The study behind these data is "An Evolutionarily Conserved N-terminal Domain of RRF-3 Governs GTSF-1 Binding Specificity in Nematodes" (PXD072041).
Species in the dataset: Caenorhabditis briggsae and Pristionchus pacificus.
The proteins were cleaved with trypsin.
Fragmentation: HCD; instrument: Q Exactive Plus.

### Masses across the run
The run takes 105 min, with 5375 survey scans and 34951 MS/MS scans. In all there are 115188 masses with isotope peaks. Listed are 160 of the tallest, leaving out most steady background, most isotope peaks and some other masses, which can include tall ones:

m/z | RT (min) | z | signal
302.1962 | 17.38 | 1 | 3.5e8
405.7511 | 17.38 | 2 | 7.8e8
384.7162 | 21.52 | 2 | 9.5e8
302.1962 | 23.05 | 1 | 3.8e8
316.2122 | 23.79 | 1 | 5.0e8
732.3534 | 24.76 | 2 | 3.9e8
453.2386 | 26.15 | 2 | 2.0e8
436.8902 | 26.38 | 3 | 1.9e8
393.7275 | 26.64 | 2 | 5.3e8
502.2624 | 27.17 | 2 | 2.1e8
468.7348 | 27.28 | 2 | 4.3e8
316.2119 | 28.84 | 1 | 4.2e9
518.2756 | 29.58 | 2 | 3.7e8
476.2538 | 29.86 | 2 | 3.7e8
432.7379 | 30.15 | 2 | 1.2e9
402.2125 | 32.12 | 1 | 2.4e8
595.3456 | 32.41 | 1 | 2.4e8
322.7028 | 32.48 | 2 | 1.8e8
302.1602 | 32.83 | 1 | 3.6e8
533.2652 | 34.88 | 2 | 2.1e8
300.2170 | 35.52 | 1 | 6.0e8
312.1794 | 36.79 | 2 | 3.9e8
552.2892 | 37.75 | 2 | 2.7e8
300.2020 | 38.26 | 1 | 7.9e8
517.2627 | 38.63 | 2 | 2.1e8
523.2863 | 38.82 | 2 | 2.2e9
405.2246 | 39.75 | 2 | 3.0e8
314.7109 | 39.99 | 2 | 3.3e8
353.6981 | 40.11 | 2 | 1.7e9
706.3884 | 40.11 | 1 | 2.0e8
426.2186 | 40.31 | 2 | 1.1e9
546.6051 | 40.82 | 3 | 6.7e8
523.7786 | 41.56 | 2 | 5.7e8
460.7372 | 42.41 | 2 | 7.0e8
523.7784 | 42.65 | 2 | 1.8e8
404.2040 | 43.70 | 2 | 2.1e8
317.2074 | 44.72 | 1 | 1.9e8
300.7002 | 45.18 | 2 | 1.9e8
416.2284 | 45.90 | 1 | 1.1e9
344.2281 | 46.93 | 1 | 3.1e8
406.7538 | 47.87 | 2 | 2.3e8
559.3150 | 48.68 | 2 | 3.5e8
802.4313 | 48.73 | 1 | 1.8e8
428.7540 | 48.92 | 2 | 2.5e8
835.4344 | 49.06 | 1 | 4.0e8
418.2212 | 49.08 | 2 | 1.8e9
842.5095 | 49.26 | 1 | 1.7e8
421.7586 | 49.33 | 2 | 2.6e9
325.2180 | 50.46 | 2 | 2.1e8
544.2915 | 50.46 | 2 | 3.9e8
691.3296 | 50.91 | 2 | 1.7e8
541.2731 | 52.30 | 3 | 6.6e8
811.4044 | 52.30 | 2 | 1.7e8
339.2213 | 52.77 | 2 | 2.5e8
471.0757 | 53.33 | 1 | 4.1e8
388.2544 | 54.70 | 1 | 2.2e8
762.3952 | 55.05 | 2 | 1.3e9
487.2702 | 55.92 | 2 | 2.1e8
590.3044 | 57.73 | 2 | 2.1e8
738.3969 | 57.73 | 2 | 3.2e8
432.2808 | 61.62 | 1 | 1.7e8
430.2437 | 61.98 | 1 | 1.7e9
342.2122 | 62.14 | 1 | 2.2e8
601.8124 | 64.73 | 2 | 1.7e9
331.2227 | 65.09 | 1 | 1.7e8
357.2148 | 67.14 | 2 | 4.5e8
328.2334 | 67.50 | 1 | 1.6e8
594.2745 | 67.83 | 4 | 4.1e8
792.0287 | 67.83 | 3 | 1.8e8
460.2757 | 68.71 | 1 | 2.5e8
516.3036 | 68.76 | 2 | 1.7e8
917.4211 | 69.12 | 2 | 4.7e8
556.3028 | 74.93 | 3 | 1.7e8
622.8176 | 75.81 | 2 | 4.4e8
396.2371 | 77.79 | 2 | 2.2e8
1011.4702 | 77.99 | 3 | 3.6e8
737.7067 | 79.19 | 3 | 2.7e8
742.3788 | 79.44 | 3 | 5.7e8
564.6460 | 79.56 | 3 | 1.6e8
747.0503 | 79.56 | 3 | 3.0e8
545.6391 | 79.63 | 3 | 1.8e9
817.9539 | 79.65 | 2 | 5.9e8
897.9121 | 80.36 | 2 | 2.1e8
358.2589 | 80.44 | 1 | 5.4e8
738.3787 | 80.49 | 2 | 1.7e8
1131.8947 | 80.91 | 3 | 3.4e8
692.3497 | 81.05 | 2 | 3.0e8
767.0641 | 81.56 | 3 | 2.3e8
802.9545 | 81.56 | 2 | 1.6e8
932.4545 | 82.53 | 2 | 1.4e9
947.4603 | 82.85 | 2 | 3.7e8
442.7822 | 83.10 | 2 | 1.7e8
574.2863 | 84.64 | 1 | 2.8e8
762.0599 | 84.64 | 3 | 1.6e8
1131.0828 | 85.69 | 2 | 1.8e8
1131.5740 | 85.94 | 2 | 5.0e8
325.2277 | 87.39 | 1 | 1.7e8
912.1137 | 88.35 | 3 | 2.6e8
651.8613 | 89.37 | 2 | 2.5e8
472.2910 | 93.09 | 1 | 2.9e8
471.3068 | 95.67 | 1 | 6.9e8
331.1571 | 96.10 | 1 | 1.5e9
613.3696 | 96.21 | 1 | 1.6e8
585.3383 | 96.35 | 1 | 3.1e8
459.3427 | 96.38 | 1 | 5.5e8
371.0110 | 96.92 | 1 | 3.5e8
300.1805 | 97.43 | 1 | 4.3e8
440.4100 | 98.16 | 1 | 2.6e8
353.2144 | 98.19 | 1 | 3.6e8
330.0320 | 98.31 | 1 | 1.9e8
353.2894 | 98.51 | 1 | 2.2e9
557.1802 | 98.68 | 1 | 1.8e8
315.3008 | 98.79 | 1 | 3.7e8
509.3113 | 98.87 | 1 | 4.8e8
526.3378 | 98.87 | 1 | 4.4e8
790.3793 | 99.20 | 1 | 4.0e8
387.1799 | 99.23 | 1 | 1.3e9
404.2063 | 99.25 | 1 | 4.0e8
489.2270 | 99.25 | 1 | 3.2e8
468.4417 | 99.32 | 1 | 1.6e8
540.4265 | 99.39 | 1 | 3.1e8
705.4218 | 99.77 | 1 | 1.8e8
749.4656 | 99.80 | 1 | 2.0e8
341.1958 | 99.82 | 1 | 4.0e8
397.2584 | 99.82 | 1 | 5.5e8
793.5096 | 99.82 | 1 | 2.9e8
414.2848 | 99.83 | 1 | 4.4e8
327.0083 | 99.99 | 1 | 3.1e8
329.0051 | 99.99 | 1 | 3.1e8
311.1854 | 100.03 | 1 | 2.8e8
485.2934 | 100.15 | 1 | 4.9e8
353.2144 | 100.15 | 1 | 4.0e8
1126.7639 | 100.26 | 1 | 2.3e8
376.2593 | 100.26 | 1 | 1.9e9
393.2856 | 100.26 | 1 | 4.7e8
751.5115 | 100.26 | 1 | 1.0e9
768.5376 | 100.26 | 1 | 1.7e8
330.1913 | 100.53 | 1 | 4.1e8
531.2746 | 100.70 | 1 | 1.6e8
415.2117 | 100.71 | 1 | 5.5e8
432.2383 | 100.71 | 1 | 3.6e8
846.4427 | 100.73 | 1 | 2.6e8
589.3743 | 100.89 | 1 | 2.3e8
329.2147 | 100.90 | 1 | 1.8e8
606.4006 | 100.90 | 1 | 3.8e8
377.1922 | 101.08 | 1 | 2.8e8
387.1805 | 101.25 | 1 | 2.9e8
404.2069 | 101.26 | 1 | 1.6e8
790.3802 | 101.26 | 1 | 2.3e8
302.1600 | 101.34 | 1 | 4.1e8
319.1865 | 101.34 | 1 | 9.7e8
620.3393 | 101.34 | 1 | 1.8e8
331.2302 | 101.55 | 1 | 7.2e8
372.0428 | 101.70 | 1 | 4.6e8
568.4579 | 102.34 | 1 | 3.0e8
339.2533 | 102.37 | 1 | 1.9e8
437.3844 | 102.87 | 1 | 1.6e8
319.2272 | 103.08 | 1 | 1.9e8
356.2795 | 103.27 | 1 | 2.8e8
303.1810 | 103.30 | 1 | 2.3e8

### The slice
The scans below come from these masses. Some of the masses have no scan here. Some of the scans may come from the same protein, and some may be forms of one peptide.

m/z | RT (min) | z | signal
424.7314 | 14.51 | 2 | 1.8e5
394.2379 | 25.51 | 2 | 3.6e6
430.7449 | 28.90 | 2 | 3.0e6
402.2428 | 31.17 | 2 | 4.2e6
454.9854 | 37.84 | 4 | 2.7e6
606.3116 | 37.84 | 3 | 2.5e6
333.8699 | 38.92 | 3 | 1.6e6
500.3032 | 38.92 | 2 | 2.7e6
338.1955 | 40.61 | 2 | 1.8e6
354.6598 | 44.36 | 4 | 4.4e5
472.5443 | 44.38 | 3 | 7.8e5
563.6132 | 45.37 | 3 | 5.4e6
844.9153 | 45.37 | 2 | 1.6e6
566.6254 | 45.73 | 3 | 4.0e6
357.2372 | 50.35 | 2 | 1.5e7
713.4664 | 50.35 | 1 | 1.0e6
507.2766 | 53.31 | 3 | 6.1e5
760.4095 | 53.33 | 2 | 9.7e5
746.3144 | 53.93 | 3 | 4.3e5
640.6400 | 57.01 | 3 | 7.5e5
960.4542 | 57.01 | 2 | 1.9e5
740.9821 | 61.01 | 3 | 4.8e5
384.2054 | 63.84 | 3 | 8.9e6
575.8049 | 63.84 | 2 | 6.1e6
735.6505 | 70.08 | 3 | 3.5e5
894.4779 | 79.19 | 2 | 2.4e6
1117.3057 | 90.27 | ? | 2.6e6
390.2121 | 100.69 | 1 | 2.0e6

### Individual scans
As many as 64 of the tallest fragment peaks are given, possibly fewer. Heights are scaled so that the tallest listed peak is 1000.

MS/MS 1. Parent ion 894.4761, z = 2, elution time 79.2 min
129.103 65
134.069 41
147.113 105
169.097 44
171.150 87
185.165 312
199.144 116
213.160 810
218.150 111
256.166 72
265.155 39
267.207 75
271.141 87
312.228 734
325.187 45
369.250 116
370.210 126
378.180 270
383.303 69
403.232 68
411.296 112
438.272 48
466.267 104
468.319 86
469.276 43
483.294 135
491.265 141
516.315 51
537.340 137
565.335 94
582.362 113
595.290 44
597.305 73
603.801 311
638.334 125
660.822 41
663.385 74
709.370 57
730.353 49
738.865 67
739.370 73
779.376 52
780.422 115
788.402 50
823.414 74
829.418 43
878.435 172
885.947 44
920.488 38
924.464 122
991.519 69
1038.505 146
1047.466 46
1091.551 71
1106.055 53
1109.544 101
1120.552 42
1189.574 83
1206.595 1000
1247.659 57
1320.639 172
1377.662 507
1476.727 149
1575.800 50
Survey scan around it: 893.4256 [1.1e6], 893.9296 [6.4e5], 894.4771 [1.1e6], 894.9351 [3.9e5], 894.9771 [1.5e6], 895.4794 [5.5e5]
Interpretation: VIVVGNPANTNAFIC[+57.0215]AK [99%]
Annotation: [(1206.595, "y11"), (213.160, "b2"), (312.228, "b3"), (1377.662, "y13"), (185.165, "a2"), (603.801, "y11(2+)"), (378.180, "y3"), (1320.639, "y12"), (1476.727, "y14"), (1038.505, "y9"), (491.265, "y4"), (370.210, "VVGN internal"), (638.334, "y5"), (924.464, "y8"), (199.144, "VV internal"), (369.250, "IVVG internal"), (582.362, "b6"), (411.296, "b4"), (218.150, "y2"), (147.113, "y1"), (1109.544, "y10"), (565.335, "b6-17"), (171.150, "VV-28 internal"), (271.141, "VGN internal"), (468.319, "b5"), (1189.574, "y11-17"), (823.414, "y7"), (739.370, "y14(2+) iso1"), (256.166, "VVG internal"), (383.303, "a4"), (738.865, "y14(2+)"), (129.103, "y1-18"), (709.370, "y6"), (788.402, "y15(2+)"), (1575.800, "y15"), (730.353, "y14-17(2+)"), (169.097, "PA internal"), (595.290, "y11-17(2+)"), (660.822, "y12(2+)")]

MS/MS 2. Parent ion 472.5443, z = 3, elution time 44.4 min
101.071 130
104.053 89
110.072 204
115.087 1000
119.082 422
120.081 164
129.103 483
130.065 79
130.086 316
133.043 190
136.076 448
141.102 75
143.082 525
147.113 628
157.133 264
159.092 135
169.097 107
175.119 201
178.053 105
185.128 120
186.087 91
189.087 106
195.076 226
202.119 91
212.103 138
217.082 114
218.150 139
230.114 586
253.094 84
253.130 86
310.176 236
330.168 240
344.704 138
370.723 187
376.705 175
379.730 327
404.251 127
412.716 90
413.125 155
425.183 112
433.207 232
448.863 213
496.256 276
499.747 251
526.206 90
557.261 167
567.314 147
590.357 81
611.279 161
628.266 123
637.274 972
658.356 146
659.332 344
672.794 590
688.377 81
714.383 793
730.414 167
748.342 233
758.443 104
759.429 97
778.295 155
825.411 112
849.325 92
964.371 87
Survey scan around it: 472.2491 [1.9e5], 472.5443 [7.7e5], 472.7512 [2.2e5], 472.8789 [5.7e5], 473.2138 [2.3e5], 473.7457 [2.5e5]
Interpretation: AAC[+57.0215]DHIHDWYK [99%]
Annotation: [(115.087, "a2"), (637.274, "y9(2+)"), (147.113, "y1"), (672.794, "y10(2+)"), (143.082, "b2"), (129.103, "y1-18"), (136.076, "immonium Y"), (130.086, "y1-17"), (496.256, "y3"), (499.747, "y7(2+)"), (310.176, "y2"), (748.342, "y5"), (448.863, "y10(3+)"), (110.072, "immonium H"), (133.043, "immonium C(cam)"), (557.261, "y8(2+)"), (611.279, "y4"), (413.125, "C[+57.0215]DH internal"), (159.092, "immonium W"), (628.266, "y9-18(2+)"), (425.183, "y9(3+)"), (526.206, "C[+57.0215]DHI internal"), (253.094, "DH internal")]

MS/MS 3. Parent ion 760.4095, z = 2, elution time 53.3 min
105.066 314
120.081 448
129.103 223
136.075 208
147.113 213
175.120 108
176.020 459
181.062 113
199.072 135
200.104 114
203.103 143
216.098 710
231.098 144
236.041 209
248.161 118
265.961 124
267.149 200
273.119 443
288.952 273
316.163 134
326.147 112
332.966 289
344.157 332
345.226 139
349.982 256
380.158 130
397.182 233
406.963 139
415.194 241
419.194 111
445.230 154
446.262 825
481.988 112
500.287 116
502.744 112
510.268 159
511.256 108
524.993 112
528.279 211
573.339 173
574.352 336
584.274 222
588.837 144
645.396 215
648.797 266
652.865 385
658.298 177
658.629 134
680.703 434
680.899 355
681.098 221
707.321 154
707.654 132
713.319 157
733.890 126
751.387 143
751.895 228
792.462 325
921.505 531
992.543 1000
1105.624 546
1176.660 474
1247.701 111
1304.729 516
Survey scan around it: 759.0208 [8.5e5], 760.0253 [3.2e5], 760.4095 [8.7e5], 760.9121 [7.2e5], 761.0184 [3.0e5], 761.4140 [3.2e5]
Interpretation: SQGAALAEFAKPTTK [99%]
Annotation: [(992.543, "y9"), (446.262, "y4"), (216.098, "b2"), (1105.624, "y10"), (921.505, "y8"), (1304.729, "y13"), (1176.660, "y11"), (120.081, "immonium F"), (273.119, "b3"), (652.865, "y13(2+)"), (574.352, "y5"), (344.157, "b4"), (792.462, "y7"), (415.194, "b5"), (397.182, "b5-18"), (751.895, "prec-17(2+)"), (129.103, "y1-18"), (645.396, "y6"), (147.113, "y1"), (528.279, "b6"), (510.268, "b6-18"), (588.837, "y11(2+)"), (203.103, "TT internal"), (199.072, "b2-17"), (316.163, "a4"), (248.161, "y2"), (500.287, "a6"), (200.104, "GAA internal"), (326.147, "b4-18"), (1247.701, "y12"), (419.194, "AEFA internal"), (511.256, "b6-17")]

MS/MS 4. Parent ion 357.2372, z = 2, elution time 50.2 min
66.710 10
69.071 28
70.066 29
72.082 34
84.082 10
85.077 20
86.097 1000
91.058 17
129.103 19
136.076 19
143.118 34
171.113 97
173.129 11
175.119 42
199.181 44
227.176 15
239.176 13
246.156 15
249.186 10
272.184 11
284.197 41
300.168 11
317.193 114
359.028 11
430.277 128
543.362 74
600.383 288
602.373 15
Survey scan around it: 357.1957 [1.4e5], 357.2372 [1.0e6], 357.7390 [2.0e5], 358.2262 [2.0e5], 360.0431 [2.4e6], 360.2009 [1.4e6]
Interpretation: IGLIAAR [99%]
Annotation: [(86.097, "immonium L/I"), (600.383, "y6"), (430.277, "y4"), (317.193, "y3"), (171.113, "b2"), (543.362, "y5"), (199.181, "LI-28 internal"), (175.119, "y1"), (284.197, "b3"), (143.118, "a2"), (246.156, "y2"), (227.176, "LI internal"), (272.184, "y5(2+)"), (300.168, "y3-17")]

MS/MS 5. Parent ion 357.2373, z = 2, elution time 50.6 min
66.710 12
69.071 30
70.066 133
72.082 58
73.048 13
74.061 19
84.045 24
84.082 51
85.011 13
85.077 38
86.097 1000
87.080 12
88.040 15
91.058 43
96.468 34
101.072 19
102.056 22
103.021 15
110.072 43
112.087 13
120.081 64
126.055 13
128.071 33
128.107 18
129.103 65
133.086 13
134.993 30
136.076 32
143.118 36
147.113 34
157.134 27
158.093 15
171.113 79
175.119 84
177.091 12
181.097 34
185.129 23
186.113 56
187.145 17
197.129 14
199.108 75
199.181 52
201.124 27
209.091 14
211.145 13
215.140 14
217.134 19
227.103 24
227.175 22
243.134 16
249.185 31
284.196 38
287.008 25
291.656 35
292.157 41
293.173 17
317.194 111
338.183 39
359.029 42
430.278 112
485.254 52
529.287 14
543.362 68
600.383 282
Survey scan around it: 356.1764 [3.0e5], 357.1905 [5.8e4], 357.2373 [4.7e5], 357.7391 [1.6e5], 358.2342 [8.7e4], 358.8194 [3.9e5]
Same precursor as scan 4 and at about the same time. Recurring here: that scan's b2, b3, y1, y3, y4, y5 and y6.
Interpretation: IGLIAAR [90%]
Annotation: [(86.097, "immonium L/I"), (600.383, "y6"), (430.278, "y4"), (317.194, "y3"), (175.119, "y1"), (171.113, "b2"), (543.362, "y5"), (199.181, "LI-28 internal"), (284.196, "b3"), (143.118, "a2"), (157.134, "IA-28 internal"), (185.129, "IA internal"), (227.175, "LI internal"), (158.093, "y1-17"), (112.087, "immonium R-17")]

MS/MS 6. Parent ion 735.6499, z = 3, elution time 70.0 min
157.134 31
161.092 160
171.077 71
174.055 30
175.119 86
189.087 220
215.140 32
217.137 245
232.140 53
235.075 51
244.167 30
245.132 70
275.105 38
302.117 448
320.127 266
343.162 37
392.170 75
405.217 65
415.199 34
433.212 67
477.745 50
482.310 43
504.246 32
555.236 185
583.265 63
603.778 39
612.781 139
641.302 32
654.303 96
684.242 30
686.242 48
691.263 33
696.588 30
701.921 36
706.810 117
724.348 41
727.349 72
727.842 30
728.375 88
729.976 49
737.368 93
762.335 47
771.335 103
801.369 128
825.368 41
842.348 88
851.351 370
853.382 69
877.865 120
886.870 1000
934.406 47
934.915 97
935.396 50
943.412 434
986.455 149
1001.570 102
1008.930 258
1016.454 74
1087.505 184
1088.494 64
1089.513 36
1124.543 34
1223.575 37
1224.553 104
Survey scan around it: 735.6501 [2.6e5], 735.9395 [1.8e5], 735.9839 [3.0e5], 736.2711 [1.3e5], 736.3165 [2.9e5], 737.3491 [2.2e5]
Interpretation: STMIAC[+57.0215]EGMHTGQFVYC[+57.0215]GR [99%]
Annotation: [(886.870, "y15(2+)"), (302.117, "b3-18"), (943.412, "y16(2+)"), (851.351, "y14(2+)"), (320.127, "b3"), (1008.930, "y17(2+)"), (217.137, "MI-28 internal"), (189.087, "b2"), (555.236, "y4"), (1087.505, "y9"), (161.092, "a2"), (986.455, "y8"), (612.781, "y10(2+)"), (801.369, "y6"), (877.865, "y15-18(2+)"), (706.810, "y12(2+)"), (1224.553, "y10"), (771.335, "y13(2+)"), (934.915, "y16-18(2+) iso1"), (654.303, "y5"), (842.348, "y14-18(2+)"), (175.119, "y1"), (392.170, "y3"), (171.077, "b2-18"), (245.132, "MI internal"), (433.212, "b4"), (405.217, "a4"), (232.140, "y2"), (729.976, "prec-17(3+)"), (934.406, "y16-18(2+)"), (762.335, "y13-18(2+)"), (603.778, "y10-18(2+)"), (415.199, "b4-18"), (504.246, "b5")]

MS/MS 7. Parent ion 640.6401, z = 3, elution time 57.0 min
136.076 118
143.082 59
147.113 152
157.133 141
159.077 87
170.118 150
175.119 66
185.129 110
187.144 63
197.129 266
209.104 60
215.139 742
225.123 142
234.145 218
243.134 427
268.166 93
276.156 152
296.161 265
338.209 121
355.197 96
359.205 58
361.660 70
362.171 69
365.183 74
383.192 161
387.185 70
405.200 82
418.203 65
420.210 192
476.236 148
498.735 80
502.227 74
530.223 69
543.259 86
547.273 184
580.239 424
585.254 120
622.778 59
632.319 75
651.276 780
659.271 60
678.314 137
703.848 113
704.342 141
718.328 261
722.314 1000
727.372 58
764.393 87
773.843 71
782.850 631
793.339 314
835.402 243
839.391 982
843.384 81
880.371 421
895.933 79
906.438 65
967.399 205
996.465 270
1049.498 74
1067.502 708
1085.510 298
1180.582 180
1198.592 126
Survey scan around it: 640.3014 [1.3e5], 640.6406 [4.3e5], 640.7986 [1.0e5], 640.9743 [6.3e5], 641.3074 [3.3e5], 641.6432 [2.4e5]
Interpretation: ELLEERDEALAAC[+57.0215]GESK [99%]
Annotation: [(722.314, "y7"), (839.391, "y15(2+)"), (651.276, "y6"), (215.139, "a2"), (1067.502, "b9-18"), (782.850, "y14(2+)"), (243.134, "b2"), (580.239, "y5"), (1085.510, "b9"), (996.465, "b8-18"), (718.328, "y13(2+)"), (835.402, "y8"), (234.145, "y2"), (420.210, "y4"), (1180.582, "b10-18"), (147.113, "y1"), (225.123, "b2-18"), (157.133, "AL-28 internal"), (1198.592, "b10"), (338.209, "b3-18"), (185.129, "AL internal"), (543.259, "b9(2+)"), (498.735, "b8-18(2+)"), (895.933, "y16(2+)"), (773.843, "y14-18(2+)"), (361.660, "y7(2+)"), (530.223, "EERD internal"), (418.203, "y8(2+)"), (906.438, "y9"), (143.082, "AA internal")]

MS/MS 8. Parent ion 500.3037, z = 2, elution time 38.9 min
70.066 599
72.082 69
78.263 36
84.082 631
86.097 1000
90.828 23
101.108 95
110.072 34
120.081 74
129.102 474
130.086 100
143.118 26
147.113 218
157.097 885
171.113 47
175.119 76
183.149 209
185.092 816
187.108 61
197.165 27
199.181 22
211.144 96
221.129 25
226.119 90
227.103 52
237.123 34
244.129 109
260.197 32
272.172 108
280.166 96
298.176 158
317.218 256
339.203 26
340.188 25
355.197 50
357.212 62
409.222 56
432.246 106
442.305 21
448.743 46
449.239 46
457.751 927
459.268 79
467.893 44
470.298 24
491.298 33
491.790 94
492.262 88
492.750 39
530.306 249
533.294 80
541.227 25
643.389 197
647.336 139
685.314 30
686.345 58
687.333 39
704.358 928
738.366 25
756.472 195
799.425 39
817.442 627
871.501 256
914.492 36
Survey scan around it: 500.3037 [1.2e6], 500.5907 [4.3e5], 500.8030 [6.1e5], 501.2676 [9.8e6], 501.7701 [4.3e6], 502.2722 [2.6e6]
Interpretation: KDLLAANVR [99%]
Annotation: [(86.097, "immonium L/I"), (84.082, "immonium K-17"), (871.501, "y8"), (530.306, "y5"), (643.389, "y6"), (756.472, "y7"), (298.176, "b6-17(2+)"), (244.129, "b2"), (101.108, "a1"), (491.790, "prec-17(2+)"), (226.119, "b2-18"), (459.268, "y4"), (175.119, "y1"), (72.082, "immonium V"), (357.212, "b3"), (227.103, "b2-17"), (355.197, "b7-17(2+)"), (491.298, "prec-18(2+)"), (339.203, "b3-18"), (340.188, "b3-17"), (470.298, "b4"), (442.305, "a4")]

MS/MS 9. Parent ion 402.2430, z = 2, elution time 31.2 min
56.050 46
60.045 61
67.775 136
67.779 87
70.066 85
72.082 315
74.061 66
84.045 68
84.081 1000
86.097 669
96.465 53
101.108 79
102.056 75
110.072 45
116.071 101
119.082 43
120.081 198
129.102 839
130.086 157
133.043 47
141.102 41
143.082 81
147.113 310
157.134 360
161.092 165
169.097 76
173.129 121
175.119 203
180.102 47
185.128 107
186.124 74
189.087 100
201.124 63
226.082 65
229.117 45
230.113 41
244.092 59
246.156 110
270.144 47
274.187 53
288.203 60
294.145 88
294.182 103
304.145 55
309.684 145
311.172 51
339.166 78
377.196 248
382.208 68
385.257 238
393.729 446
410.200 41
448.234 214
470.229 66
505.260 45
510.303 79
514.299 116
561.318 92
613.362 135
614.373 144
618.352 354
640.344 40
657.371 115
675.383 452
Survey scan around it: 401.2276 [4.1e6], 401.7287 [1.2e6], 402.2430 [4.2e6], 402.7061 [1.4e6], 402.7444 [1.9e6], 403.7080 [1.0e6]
Interpretation: KGPGGIFK [35%]
Annotation: [(84.081, "immonium K-17"), (129.102, "y1-18"), (86.097, "immonium L/I"), (675.383, "y7"), (393.729, "prec-17(2+)"), (147.113, "y1"), (120.081, "immonium F"), (130.086, "y1-17"), (309.684, "y6(2+)"), (657.371, "b7"), (294.182, "y2"), (70.066, "immonium P"), (101.108, "a1"), (510.303, "b6"), (169.097, "b2-17"), (186.124, "b2"), (640.344, "b7-17")]

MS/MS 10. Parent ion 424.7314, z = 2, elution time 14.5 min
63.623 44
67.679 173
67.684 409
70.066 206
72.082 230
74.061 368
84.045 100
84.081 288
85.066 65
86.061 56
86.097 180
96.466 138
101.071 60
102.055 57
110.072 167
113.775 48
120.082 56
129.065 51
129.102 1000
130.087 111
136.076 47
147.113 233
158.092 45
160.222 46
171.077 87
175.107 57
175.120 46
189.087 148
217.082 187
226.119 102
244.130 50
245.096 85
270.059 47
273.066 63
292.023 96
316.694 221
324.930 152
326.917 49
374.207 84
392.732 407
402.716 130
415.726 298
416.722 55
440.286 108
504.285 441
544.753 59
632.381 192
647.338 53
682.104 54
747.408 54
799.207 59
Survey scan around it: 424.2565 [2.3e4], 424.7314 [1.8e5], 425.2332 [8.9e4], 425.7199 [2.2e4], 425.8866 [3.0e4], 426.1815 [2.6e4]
Interpretation: TDKPM[+15.9949]LK [95%]
Annotation: [(129.102, "y1-18"), (504.285, "y4"), (392.732, "prec-64(2+)"), (74.061, "a1"), (415.726, "prec-18(2+)"), (84.081, "immonium K-17"), (147.113, "y1"), (316.694, "y5(2+)"), (70.066, "immonium P"), (632.381, "y5"), (217.082, "b2"), (86.097, "immonium L/I"), (189.087, "a2"), (130.087, "y1-17"), (440.286, "y4-64"), (374.207, "y6(2+)"), (747.408, "y6"), (244.130, "y4-17(2+)")]

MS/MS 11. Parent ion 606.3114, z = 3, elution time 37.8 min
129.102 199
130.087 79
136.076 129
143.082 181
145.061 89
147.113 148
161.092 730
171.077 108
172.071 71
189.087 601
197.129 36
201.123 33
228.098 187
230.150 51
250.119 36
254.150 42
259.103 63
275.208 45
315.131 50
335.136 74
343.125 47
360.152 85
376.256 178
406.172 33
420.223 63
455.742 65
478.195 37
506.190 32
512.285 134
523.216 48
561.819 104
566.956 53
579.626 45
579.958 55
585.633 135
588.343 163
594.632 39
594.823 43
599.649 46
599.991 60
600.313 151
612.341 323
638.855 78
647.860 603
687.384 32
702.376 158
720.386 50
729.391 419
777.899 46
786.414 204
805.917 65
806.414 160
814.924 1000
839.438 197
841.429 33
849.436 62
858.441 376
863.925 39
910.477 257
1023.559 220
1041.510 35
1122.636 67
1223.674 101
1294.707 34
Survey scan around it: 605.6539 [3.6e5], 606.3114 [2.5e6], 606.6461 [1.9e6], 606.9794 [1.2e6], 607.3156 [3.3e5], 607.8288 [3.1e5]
Interpretation: TSGNYATVIAHNPDTKK [99%]
Annotation: [(814.924, "y15(2+)"), (161.092, "a2"), (647.860, "y12(2+)"), (189.087, "b2"), (729.391, "y13(2+)"), (858.441, "y16(2+)"), (612.341, "y11(2+)"), (910.477, "y8"), (1023.559, "y9"), (786.414, "y14(2+)"), (129.102, "y1-18"), (839.438, "y7"), (228.098, "b3-18"), (376.256, "y3"), (806.414, "y15-17(2+)"), (702.376, "y6"), (600.313, "prec-18(3+)"), (147.113, "y1"), (512.285, "y9(2+)"), (136.076, "immonium Y"), (171.077, "b2-18"), (561.819, "y10(2+)"), (1223.674, "y11"), (145.061, "SG internal"), (360.152, "b4"), (130.087, "y1-17"), (638.855, "y12-18(2+)"), (335.136, "GNY internal"), (172.071, "GN internal"), (1122.636, "y10"), (455.742, "y8(2+)"), (805.917, "y15-18(2+)"), (420.223, "y7(2+)"), (259.103, "SGN internal"), (849.436, "y16-18(2+)"), (230.150, "TK internal"), (720.386, "y13-18(2+)"), (523.216, "b5"), (343.125, "b4-17"), (777.899, "y14-17(2+)"), (275.208, "y2"), (1294.707, "y12"), (406.172, "GNYA internal"), (201.123, "TV internal"), (506.190, "b5-17")]

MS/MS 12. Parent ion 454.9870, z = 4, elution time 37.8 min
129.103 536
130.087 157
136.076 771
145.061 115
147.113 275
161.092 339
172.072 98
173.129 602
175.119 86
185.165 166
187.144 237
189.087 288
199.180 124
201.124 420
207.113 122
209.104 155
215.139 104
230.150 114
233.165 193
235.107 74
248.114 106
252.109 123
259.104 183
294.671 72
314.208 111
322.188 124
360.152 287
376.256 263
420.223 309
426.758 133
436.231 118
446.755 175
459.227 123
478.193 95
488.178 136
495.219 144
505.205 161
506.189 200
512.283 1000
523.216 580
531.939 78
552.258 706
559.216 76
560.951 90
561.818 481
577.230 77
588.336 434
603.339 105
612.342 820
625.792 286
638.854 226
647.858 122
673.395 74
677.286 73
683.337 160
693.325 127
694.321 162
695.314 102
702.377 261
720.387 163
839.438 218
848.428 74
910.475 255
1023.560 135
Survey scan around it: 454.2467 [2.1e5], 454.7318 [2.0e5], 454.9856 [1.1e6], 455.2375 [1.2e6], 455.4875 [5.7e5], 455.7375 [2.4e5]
The same neutral mass as scan 11, in a different charge state and at about the same time. Shared peaks include scan 11's y7, y7(2+), y8, y9, y9(2+), y10(2+), y11(2+) and y12(2+).
Interpretation: TSGNYATVIAHNPDTKK [99%]
Annotation: [(512.283, "y9(2+)"), (612.342, "y11(2+)"), (136.076, "immonium Y"), (173.129, "TV-28 internal"), (523.216, "b5"), (129.103, "y1-18"), (561.818, "y10(2+)"), (588.336, "y5"), (201.124, "TV internal"), (161.092, "a2"), (420.223, "y7(2+)"), (189.087, "b2"), (360.152, "b4"), (147.113, "y1"), (376.256, "y3"), (702.377, "y6"), (910.475, "y8"), (638.854, "y12-18(2+)"), (839.438, "y7"), (506.189, "b5-17"), (259.104, "SGN internal"), (720.387, "y13-18(2+)"), (505.205, "b5-18"), (130.087, "y1-17"), (209.104, "AH internal"), (495.219, "a5"), (1023.560, "y9"), (322.188, "IAH internal"), (252.109, "HN internal"), (207.113, "YA-28 internal"), (647.858, "y12(2+)"), (436.231, "IAHN internal"), (145.061, "SG internal"), (230.150, "TK internal"), (314.208, "TVI internal"), (603.339, "y11-18(2+)"), (172.072, "GN internal"), (577.230, "b6-17"), (235.107, "YA internal"), (677.286, "b7-18"), (294.671, "y5(2+)")]

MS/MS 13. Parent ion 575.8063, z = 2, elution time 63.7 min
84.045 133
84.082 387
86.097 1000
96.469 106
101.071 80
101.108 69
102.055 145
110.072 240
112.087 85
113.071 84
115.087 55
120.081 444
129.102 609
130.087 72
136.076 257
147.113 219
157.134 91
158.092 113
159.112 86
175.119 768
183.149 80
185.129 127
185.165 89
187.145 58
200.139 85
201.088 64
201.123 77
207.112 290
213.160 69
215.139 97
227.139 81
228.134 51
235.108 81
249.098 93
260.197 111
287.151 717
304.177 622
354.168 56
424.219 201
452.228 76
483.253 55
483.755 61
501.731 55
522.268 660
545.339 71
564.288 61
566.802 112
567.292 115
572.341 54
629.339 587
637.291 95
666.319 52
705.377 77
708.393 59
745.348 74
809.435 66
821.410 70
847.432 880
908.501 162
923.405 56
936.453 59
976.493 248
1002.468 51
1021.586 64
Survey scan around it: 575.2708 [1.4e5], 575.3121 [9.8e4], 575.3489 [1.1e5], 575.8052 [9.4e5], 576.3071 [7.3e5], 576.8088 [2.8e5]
Interpretation: FRPIDFAER [95%]
Annotation: [(86.097, "immonium L/I"), (847.432, "b7"), (175.119, "y1"), (287.151, "b2-17"), (522.268, "y4"), (304.177, "b2"), (629.339, "b5"), (120.081, "immonium F"), (976.493, "b8"), (424.219, "b7(2+)"), (102.055, "immonium E"), (84.045, "immonium E-18"), (567.292, "prec-17(2+)"), (158.092, "y1-17"), (566.802, "prec-18(2+)"), (637.291, "y5"), (112.087, "immonium R-17"), (201.088, "AE internal")]

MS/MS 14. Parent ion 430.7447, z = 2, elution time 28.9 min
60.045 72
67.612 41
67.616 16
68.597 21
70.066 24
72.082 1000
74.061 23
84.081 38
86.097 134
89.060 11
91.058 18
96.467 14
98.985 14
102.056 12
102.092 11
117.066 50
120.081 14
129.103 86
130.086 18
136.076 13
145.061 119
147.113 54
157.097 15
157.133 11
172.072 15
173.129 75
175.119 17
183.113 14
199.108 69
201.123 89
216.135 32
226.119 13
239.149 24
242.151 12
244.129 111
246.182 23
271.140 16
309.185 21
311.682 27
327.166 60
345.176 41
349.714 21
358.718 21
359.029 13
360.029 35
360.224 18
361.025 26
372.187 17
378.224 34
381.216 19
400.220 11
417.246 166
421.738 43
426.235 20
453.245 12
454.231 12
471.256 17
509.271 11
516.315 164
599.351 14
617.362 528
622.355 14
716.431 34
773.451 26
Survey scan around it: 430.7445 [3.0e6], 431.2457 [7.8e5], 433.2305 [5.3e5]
Interpretation: SGVTVGNVK [99%]
Annotation: [(72.082, "immonium V"), (617.362, "y6"), (417.246, "y4"), (516.315, "y5"), (145.061, "b2"), (244.129, "b3"), (201.123, "VT internal"), (129.103, "y1-18"), (173.129, "VT-28 internal"), (60.045, "a1"), (327.166, "b4-18"), (147.113, "y1"), (117.066, "a2"), (421.738, "prec-18(2+)"), (345.176, "b4"), (84.081, "immonium K-17"), (378.224, "y8-18(2+)"), (716.431, "y7"), (216.135, "a3"), (773.451, "y8"), (246.182, "y2"), (74.061, "immonium T"), (309.185, "y6(2+)"), (358.718, "y7(2+)"), (349.714, "y7-18(2+)"), (426.235, "b5-18"), (130.086, "y1-17"), (360.224, "y3"), (372.187, "TVGN internal"), (271.140, "VGN internal"), (172.072, "GN internal"), (157.097, "GV internal"), (183.113, "VT-18 internal"), (599.351, "y6-18"), (226.119, "b3-18"), (400.220, "y4-17")]

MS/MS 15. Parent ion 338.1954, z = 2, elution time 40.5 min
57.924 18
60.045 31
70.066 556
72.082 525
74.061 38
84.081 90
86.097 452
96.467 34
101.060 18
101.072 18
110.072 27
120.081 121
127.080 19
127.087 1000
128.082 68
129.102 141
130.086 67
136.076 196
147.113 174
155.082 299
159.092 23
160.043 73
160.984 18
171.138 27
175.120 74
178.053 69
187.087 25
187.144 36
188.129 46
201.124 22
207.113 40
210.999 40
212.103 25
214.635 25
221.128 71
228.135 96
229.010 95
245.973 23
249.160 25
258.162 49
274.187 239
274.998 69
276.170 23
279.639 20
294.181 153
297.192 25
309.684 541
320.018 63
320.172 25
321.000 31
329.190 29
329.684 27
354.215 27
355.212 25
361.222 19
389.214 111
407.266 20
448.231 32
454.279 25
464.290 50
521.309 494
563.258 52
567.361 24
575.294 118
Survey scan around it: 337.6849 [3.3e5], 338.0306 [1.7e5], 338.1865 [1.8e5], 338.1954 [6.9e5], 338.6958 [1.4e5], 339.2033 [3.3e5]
Interpretation: GPGGIFK [99%]
Annotation: [(127.087, "a2"), (70.066, "immonium P"), (309.684, "y6(2+)"), (521.309, "y5"), (86.097, "immonium L/I"), (155.082, "b2"), (147.113, "y1"), (294.181, "y2"), (129.102, "y1-18"), (120.081, "immonium F"), (228.135, "GGI internal"), (84.081, "immonium K-17"), (130.086, "y1-17"), (464.290, "y4"), (329.190, "prec-18(2+)"), (329.684, "prec-17(2+)"), (212.103, "b3"), (276.170, "y2-18"), (407.266, "y3")]

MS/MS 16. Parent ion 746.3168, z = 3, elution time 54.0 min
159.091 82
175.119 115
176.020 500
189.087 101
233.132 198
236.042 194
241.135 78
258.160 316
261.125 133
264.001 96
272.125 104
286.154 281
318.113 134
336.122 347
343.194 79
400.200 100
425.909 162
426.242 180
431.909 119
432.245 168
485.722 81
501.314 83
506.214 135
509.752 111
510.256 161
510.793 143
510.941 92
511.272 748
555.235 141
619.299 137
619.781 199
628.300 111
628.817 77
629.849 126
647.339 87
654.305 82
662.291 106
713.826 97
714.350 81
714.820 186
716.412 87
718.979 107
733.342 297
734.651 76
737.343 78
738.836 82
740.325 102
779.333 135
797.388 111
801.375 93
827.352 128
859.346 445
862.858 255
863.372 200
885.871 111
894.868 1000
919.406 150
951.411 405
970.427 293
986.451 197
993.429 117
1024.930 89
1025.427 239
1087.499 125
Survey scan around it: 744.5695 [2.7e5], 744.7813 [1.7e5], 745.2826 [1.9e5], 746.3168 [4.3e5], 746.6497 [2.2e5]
Against scan 6, the neutral mass is about 32.00 Da heavier. Shared peaks include scan 6's b2, y1, y4, y5, y6, y8 and y9. Shifted by that mass, divided by the ion's charge: that scan's y17(2+) to 1024.930.
Interpretation: STM[+15.9949]IAC[+57.0215]EGM[+15.9949]HTGQFVYC[+57.0215]GR [99%]
Annotation: [(894.868, "y15(2+)"), (859.346, "y14(2+)"), (951.411, "y16(2+)"), (336.122, "b3"), (986.451, "y8"), (714.820, "y12(2+)"), (919.406, "y16-64(2+)"), (555.235, "y4"), (779.333, "y13(2+)"), (318.113, "b3-18"), (827.352, "y14-64(2+)"), (1087.499, "y9"), (175.119, "y1"), (885.871, "y15-18(2+)"), (272.125, "b3-64"), (189.087, "b2"), (801.375, "y6"), (1024.930, "y17(2+)"), (654.305, "y5")]

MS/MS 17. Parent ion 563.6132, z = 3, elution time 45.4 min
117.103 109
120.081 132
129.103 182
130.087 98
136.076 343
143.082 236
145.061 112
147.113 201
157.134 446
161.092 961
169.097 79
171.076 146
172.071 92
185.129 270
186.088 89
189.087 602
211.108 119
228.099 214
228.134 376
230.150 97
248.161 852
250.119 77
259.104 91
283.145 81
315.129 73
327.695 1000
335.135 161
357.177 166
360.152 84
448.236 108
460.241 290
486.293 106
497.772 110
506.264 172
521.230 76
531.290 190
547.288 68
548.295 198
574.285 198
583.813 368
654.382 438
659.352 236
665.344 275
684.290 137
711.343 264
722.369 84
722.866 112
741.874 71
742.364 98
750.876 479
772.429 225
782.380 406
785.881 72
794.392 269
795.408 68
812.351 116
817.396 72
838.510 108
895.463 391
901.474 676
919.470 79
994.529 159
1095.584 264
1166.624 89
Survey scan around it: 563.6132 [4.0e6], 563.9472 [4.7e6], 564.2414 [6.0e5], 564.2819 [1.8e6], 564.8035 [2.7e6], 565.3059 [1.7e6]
Relative to scan 11, the neutral mass is about 128.09 Da lighter. Recurring here: that scan's b2, b4 and y1. Shifted by that mass: that scan's y3 to 248.161 (y2 here), y6 to 574.285 (y5 here), y7 to 711.343 (y6 here), y8 to 782.380 (y7 here), y9 to 895.463 (y8 here).
Interpretation: TSGNYATVIAHNPDTK [99%]
Annotation: [(161.092, "a2"), (248.161, "y2"), (189.087, "b2"), (750.876, "y14(2+)"), (157.134, "IA-28 internal"), (782.380, "y7"), (895.463, "y8"), (583.813, "y11(2+)"), (136.076, "immonium Y"), (460.241, "y4"), (665.344, "y12(2+)"), (185.129, "IA internal"), (794.392, "y15(2+)"), (1095.584, "y10"), (711.343, "y6"), (228.099, "b3-18"), (147.113, "y1"), (548.295, "y10(2+)"), (574.285, "y5"), (129.103, "y1-18"), (335.135, "GNY internal"), (994.529, "y9"), (171.076, "b2-18"), (722.866, "y13(2+) iso1"), (145.061, "SG internal"), (497.772, "y9(2+)"), (448.236, "y8(2+)"), (742.364, "y14-17(2+)"), (130.087, "y1-17"), (230.150, "y2-18"), (172.071, "GN internal"), (259.104, "SGN internal"), (1166.624, "y11"), (722.369, "y13(2+)"), (360.152, "b4"), (785.881, "y15-17(2+)"), (741.874, "y14-18(2+)")]

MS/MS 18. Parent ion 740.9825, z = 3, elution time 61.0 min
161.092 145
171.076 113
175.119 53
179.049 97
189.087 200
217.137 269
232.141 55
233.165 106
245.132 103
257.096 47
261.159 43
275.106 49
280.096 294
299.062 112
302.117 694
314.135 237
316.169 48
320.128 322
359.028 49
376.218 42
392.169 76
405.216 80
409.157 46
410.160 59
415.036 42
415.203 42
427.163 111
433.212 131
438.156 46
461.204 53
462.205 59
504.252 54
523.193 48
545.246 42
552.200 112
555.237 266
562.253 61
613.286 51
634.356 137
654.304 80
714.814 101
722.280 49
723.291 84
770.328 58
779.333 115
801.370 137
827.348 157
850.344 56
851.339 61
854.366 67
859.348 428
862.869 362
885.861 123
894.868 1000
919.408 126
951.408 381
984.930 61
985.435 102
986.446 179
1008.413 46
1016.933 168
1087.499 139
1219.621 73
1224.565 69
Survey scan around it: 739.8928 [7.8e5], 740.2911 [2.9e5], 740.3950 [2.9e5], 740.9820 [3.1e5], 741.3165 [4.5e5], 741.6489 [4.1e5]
Compared with scan 16, this peptide measures about 16.00 Da lighter. Recurring here: that scan's y6, y8, y9, y12(2+), y13(2+), y14(2+), y15(2+) and y16(2+). Shifted by that mass, divided by the ion's charge: scan 16's b3 to 320.128, y17(2+) to 1016.933.
Interpretation: STMIAC[+57.0215]EGM[+15.9949]HTGQFVYC[+57.0215]GR [99%]
Annotation: [(894.868, "y15(2+)"), (302.117, "b3-18"), (859.348, "y14(2+)"), (951.408, "y16(2+)"), (862.869, "y15-64(2+)"), (320.128, "b3"), (217.137, "MI-28 internal"), (555.237, "y4"), (189.087, "b2"), (986.446, "y8"), (1016.933, "y17(2+)"), (827.348, "y14-64(2+)"), (161.092, "a2"), (1087.499, "y9"), (801.370, "y6"), (433.212, "b4"), (919.408, "y16-64(2+)"), (885.861, "y15-18(2+)"), (779.333, "y13(2+)"), (171.076, "b2-18"), (245.132, "MI internal"), (985.435, "y17-64(2+) iso1"), (714.814, "y12(2+)"), (405.216, "a4"), (654.304, "y5"), (392.169, "y3"), (1224.565, "y10"), (984.930, "y17-64(2+)"), (770.328, "y13-18(2+)"), (850.344, "b8"), (232.141, "y2"), (504.252, "b5"), (175.119, "y1"), (316.169, "MIA internal"), (1008.413, "y17-17(2+)"), (415.203, "b4-18")]

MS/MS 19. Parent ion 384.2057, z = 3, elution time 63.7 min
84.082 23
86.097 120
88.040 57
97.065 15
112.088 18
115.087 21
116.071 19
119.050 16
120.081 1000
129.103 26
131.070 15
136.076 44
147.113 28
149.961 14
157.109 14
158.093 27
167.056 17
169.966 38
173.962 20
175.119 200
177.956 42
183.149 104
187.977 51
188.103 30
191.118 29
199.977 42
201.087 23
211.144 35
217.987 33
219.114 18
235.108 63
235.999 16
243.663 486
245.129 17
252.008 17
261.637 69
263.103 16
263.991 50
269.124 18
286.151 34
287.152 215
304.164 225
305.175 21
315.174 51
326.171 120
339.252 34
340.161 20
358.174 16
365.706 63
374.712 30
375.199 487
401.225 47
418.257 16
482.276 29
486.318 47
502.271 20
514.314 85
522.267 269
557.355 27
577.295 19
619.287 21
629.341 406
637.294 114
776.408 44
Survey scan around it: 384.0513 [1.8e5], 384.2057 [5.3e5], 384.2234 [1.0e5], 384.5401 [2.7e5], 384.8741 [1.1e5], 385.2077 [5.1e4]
Same neutral mass as scan 13, at another charge and at about the same time. Shared peaks include scan 13's b5, y1, y4 and y5.
Interpretation: FRPIDFAER [99%]
Annotation: [(120.081, "immonium F"), (375.199, "y3"), (629.341, "b5"), (522.267, "y4"), (304.164, "y2"), (287.152, "b2-17"), (175.119, "y1"), (326.171, "PID internal"), (86.097, "immonium L/I"), (637.294, "y5"), (183.149, "PI-28 internal"), (514.314, "b4"), (261.637, "y4(2+)"), (235.108, "DF-28 internal"), (88.040, "immonium D"), (315.174, "b5(2+)"), (401.225, "b3"), (486.318, "a4"), (776.408, "b6"), (211.144, "PI internal"), (286.151, "y2-18"), (188.103, "y3(2+)"), (482.276, "RPID internal"), (191.118, "FA-28 internal"), (158.093, "y1-17"), (201.087, "AE internal"), (619.287, "y5-18"), (502.271, "y8(2+)"), (219.114, "FA internal"), (112.088, "immonium R-17"), (263.103, "DF internal"), (358.174, "y3-17"), (157.109, "y1-18")]

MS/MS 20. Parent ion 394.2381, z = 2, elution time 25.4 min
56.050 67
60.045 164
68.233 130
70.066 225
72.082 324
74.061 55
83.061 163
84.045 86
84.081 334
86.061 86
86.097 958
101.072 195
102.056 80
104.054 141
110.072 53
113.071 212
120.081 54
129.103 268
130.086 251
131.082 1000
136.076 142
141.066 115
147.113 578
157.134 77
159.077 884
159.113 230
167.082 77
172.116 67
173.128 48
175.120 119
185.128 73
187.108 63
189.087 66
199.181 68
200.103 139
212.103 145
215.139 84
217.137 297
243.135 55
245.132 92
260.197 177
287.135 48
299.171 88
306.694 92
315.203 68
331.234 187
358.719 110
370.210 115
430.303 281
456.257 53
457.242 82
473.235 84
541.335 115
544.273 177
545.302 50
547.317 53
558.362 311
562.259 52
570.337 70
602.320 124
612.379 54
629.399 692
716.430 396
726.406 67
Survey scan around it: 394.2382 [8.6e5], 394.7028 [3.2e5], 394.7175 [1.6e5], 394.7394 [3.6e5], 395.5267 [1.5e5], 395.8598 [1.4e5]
Interpretation: ASAQVAIK [99%]
Annotation: [(131.082, "a2"), (86.097, "immonium L/I"), (159.077, "b2"), (629.399, "y6"), (147.113, "y1"), (716.430, "y7"), (84.081, "immonium K-17"), (72.082, "immonium V"), (558.362, "y5"), (430.303, "y4"), (129.103, "y1-18"), (130.086, "y1-17"), (101.072, "immonium Q"), (331.234, "y3"), (260.197, "y2"), (60.045, "immonium S"), (212.103, "b3-18"), (200.103, "AQ internal"), (141.066, "b2-18"), (541.335, "y5-17"), (370.210, "AQVA internal"), (358.719, "y7(2+)"), (306.694, "y6-17(2+)"), (299.171, "AQV internal"), (84.045, "immonium Q-17"), (457.242, "b5"), (157.134, "AI-28 internal"), (185.128, "AI internal"), (315.203, "y6(2+)"), (287.135, "SAQ internal")]

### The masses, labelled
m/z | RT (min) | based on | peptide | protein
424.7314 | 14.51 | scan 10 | TDKPM[+15.9949]LK | rpl-2
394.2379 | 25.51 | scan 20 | ASAQVAIK | Malate dehydrogenase (A0A2A6CAB5)
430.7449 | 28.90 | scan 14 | SGVTVGNVK | Malate dehydrogenase (A0A2A6CAB5)
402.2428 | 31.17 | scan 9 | KGPGGIFK (only a guess) | rpl-2, if the peptide is right
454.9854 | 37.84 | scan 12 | TSGNYATVIAHNPDTKK | rpl-2
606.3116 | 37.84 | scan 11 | TSGNYATVIAHNPDTKK | rpl-2
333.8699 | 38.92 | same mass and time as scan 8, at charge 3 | KDLLAANVR | Malate dehydrogenase (A0A2A6CAB5)
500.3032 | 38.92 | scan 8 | KDLLAANVR | Malate dehydrogenase (A0A2A6CAB5)
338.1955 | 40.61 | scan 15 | GPGGIFK | rpl-2
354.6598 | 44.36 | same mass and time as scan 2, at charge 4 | AAC[+57.0215]DHIHDWYK | Malate dehydrogenase (A0A2A6CAB5)
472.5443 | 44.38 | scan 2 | AAC[+57.0215]DHIHDWYK | Malate dehydrogenase (A0A2A6CAB5)
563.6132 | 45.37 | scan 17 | TSGNYATVIAHNPDTK | rpl-2
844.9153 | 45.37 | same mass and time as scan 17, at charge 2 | TSGNYATVIAHNPDTK | rpl-2
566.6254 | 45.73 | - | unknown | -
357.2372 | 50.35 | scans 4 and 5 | IGLIAAR | rpl-2
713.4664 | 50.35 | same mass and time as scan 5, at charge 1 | IGLIAAR | rpl-2
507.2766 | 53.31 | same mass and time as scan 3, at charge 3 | SQGAALAEFAKPTTK | Malate dehydrogenase (A0A2A6CAB5)
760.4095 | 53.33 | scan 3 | SQGAALAEFAKPTTK | Malate dehydrogenase (A0A2A6CAB5)
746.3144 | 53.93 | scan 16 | STM[+15.9949]IAC[+57.0215]EGM[+15.9949]HTGQFVYC[+57.0215]GR | rpl-2
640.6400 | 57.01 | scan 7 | ELLEERDEALAAC[+57.0215]GESK | Malate dehydrogenase (A0A2A6CAB5)
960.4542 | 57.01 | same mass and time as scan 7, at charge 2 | ELLEERDEALAAC[+57.0215]GESK | Malate dehydrogenase (A0A2A6CAB5)
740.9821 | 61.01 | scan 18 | STMIAC[+57.0215]EGM[+15.9949]HTGQFVYC[+57.0215]GR | rpl-2
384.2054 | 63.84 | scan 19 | FRPIDFAER | rpl-2
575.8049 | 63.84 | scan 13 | FRPIDFAER | rpl-2
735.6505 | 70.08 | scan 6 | STMIAC[+57.0215]EGMHTGQFVYC[+57.0215]GR | rpl-2
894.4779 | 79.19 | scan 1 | VIVVGNPANTNAFIC[+57.0215]AK | Malate dehydrogenase (A0A2A6CAB5)
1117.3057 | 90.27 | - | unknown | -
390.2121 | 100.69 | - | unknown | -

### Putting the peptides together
- Scans 1, 2, 3, 7, 8, 14 and 20: 7 peptides of Malate dehydrogenase (WBGene00118357, A0A2A6CAB5, Pristionchus pacificus). These scans cover residues 99-107, 111-142, 164-180, 254-264 and 323-339 of its 340 residues.
- Scans 4, 5, 6, 10, 11, 12, 13, 15, 16, 17, 18 and 19: 7 peptides of Large ribosomal subunit protein uL2 (rpl-2, A6YM72, Pristionchus pacificus). These scans cover residues 11-17, 29-37, 74-92, 129-145, 175-181 and 235-241 of its 260 residues. Scan 9 may belong here too.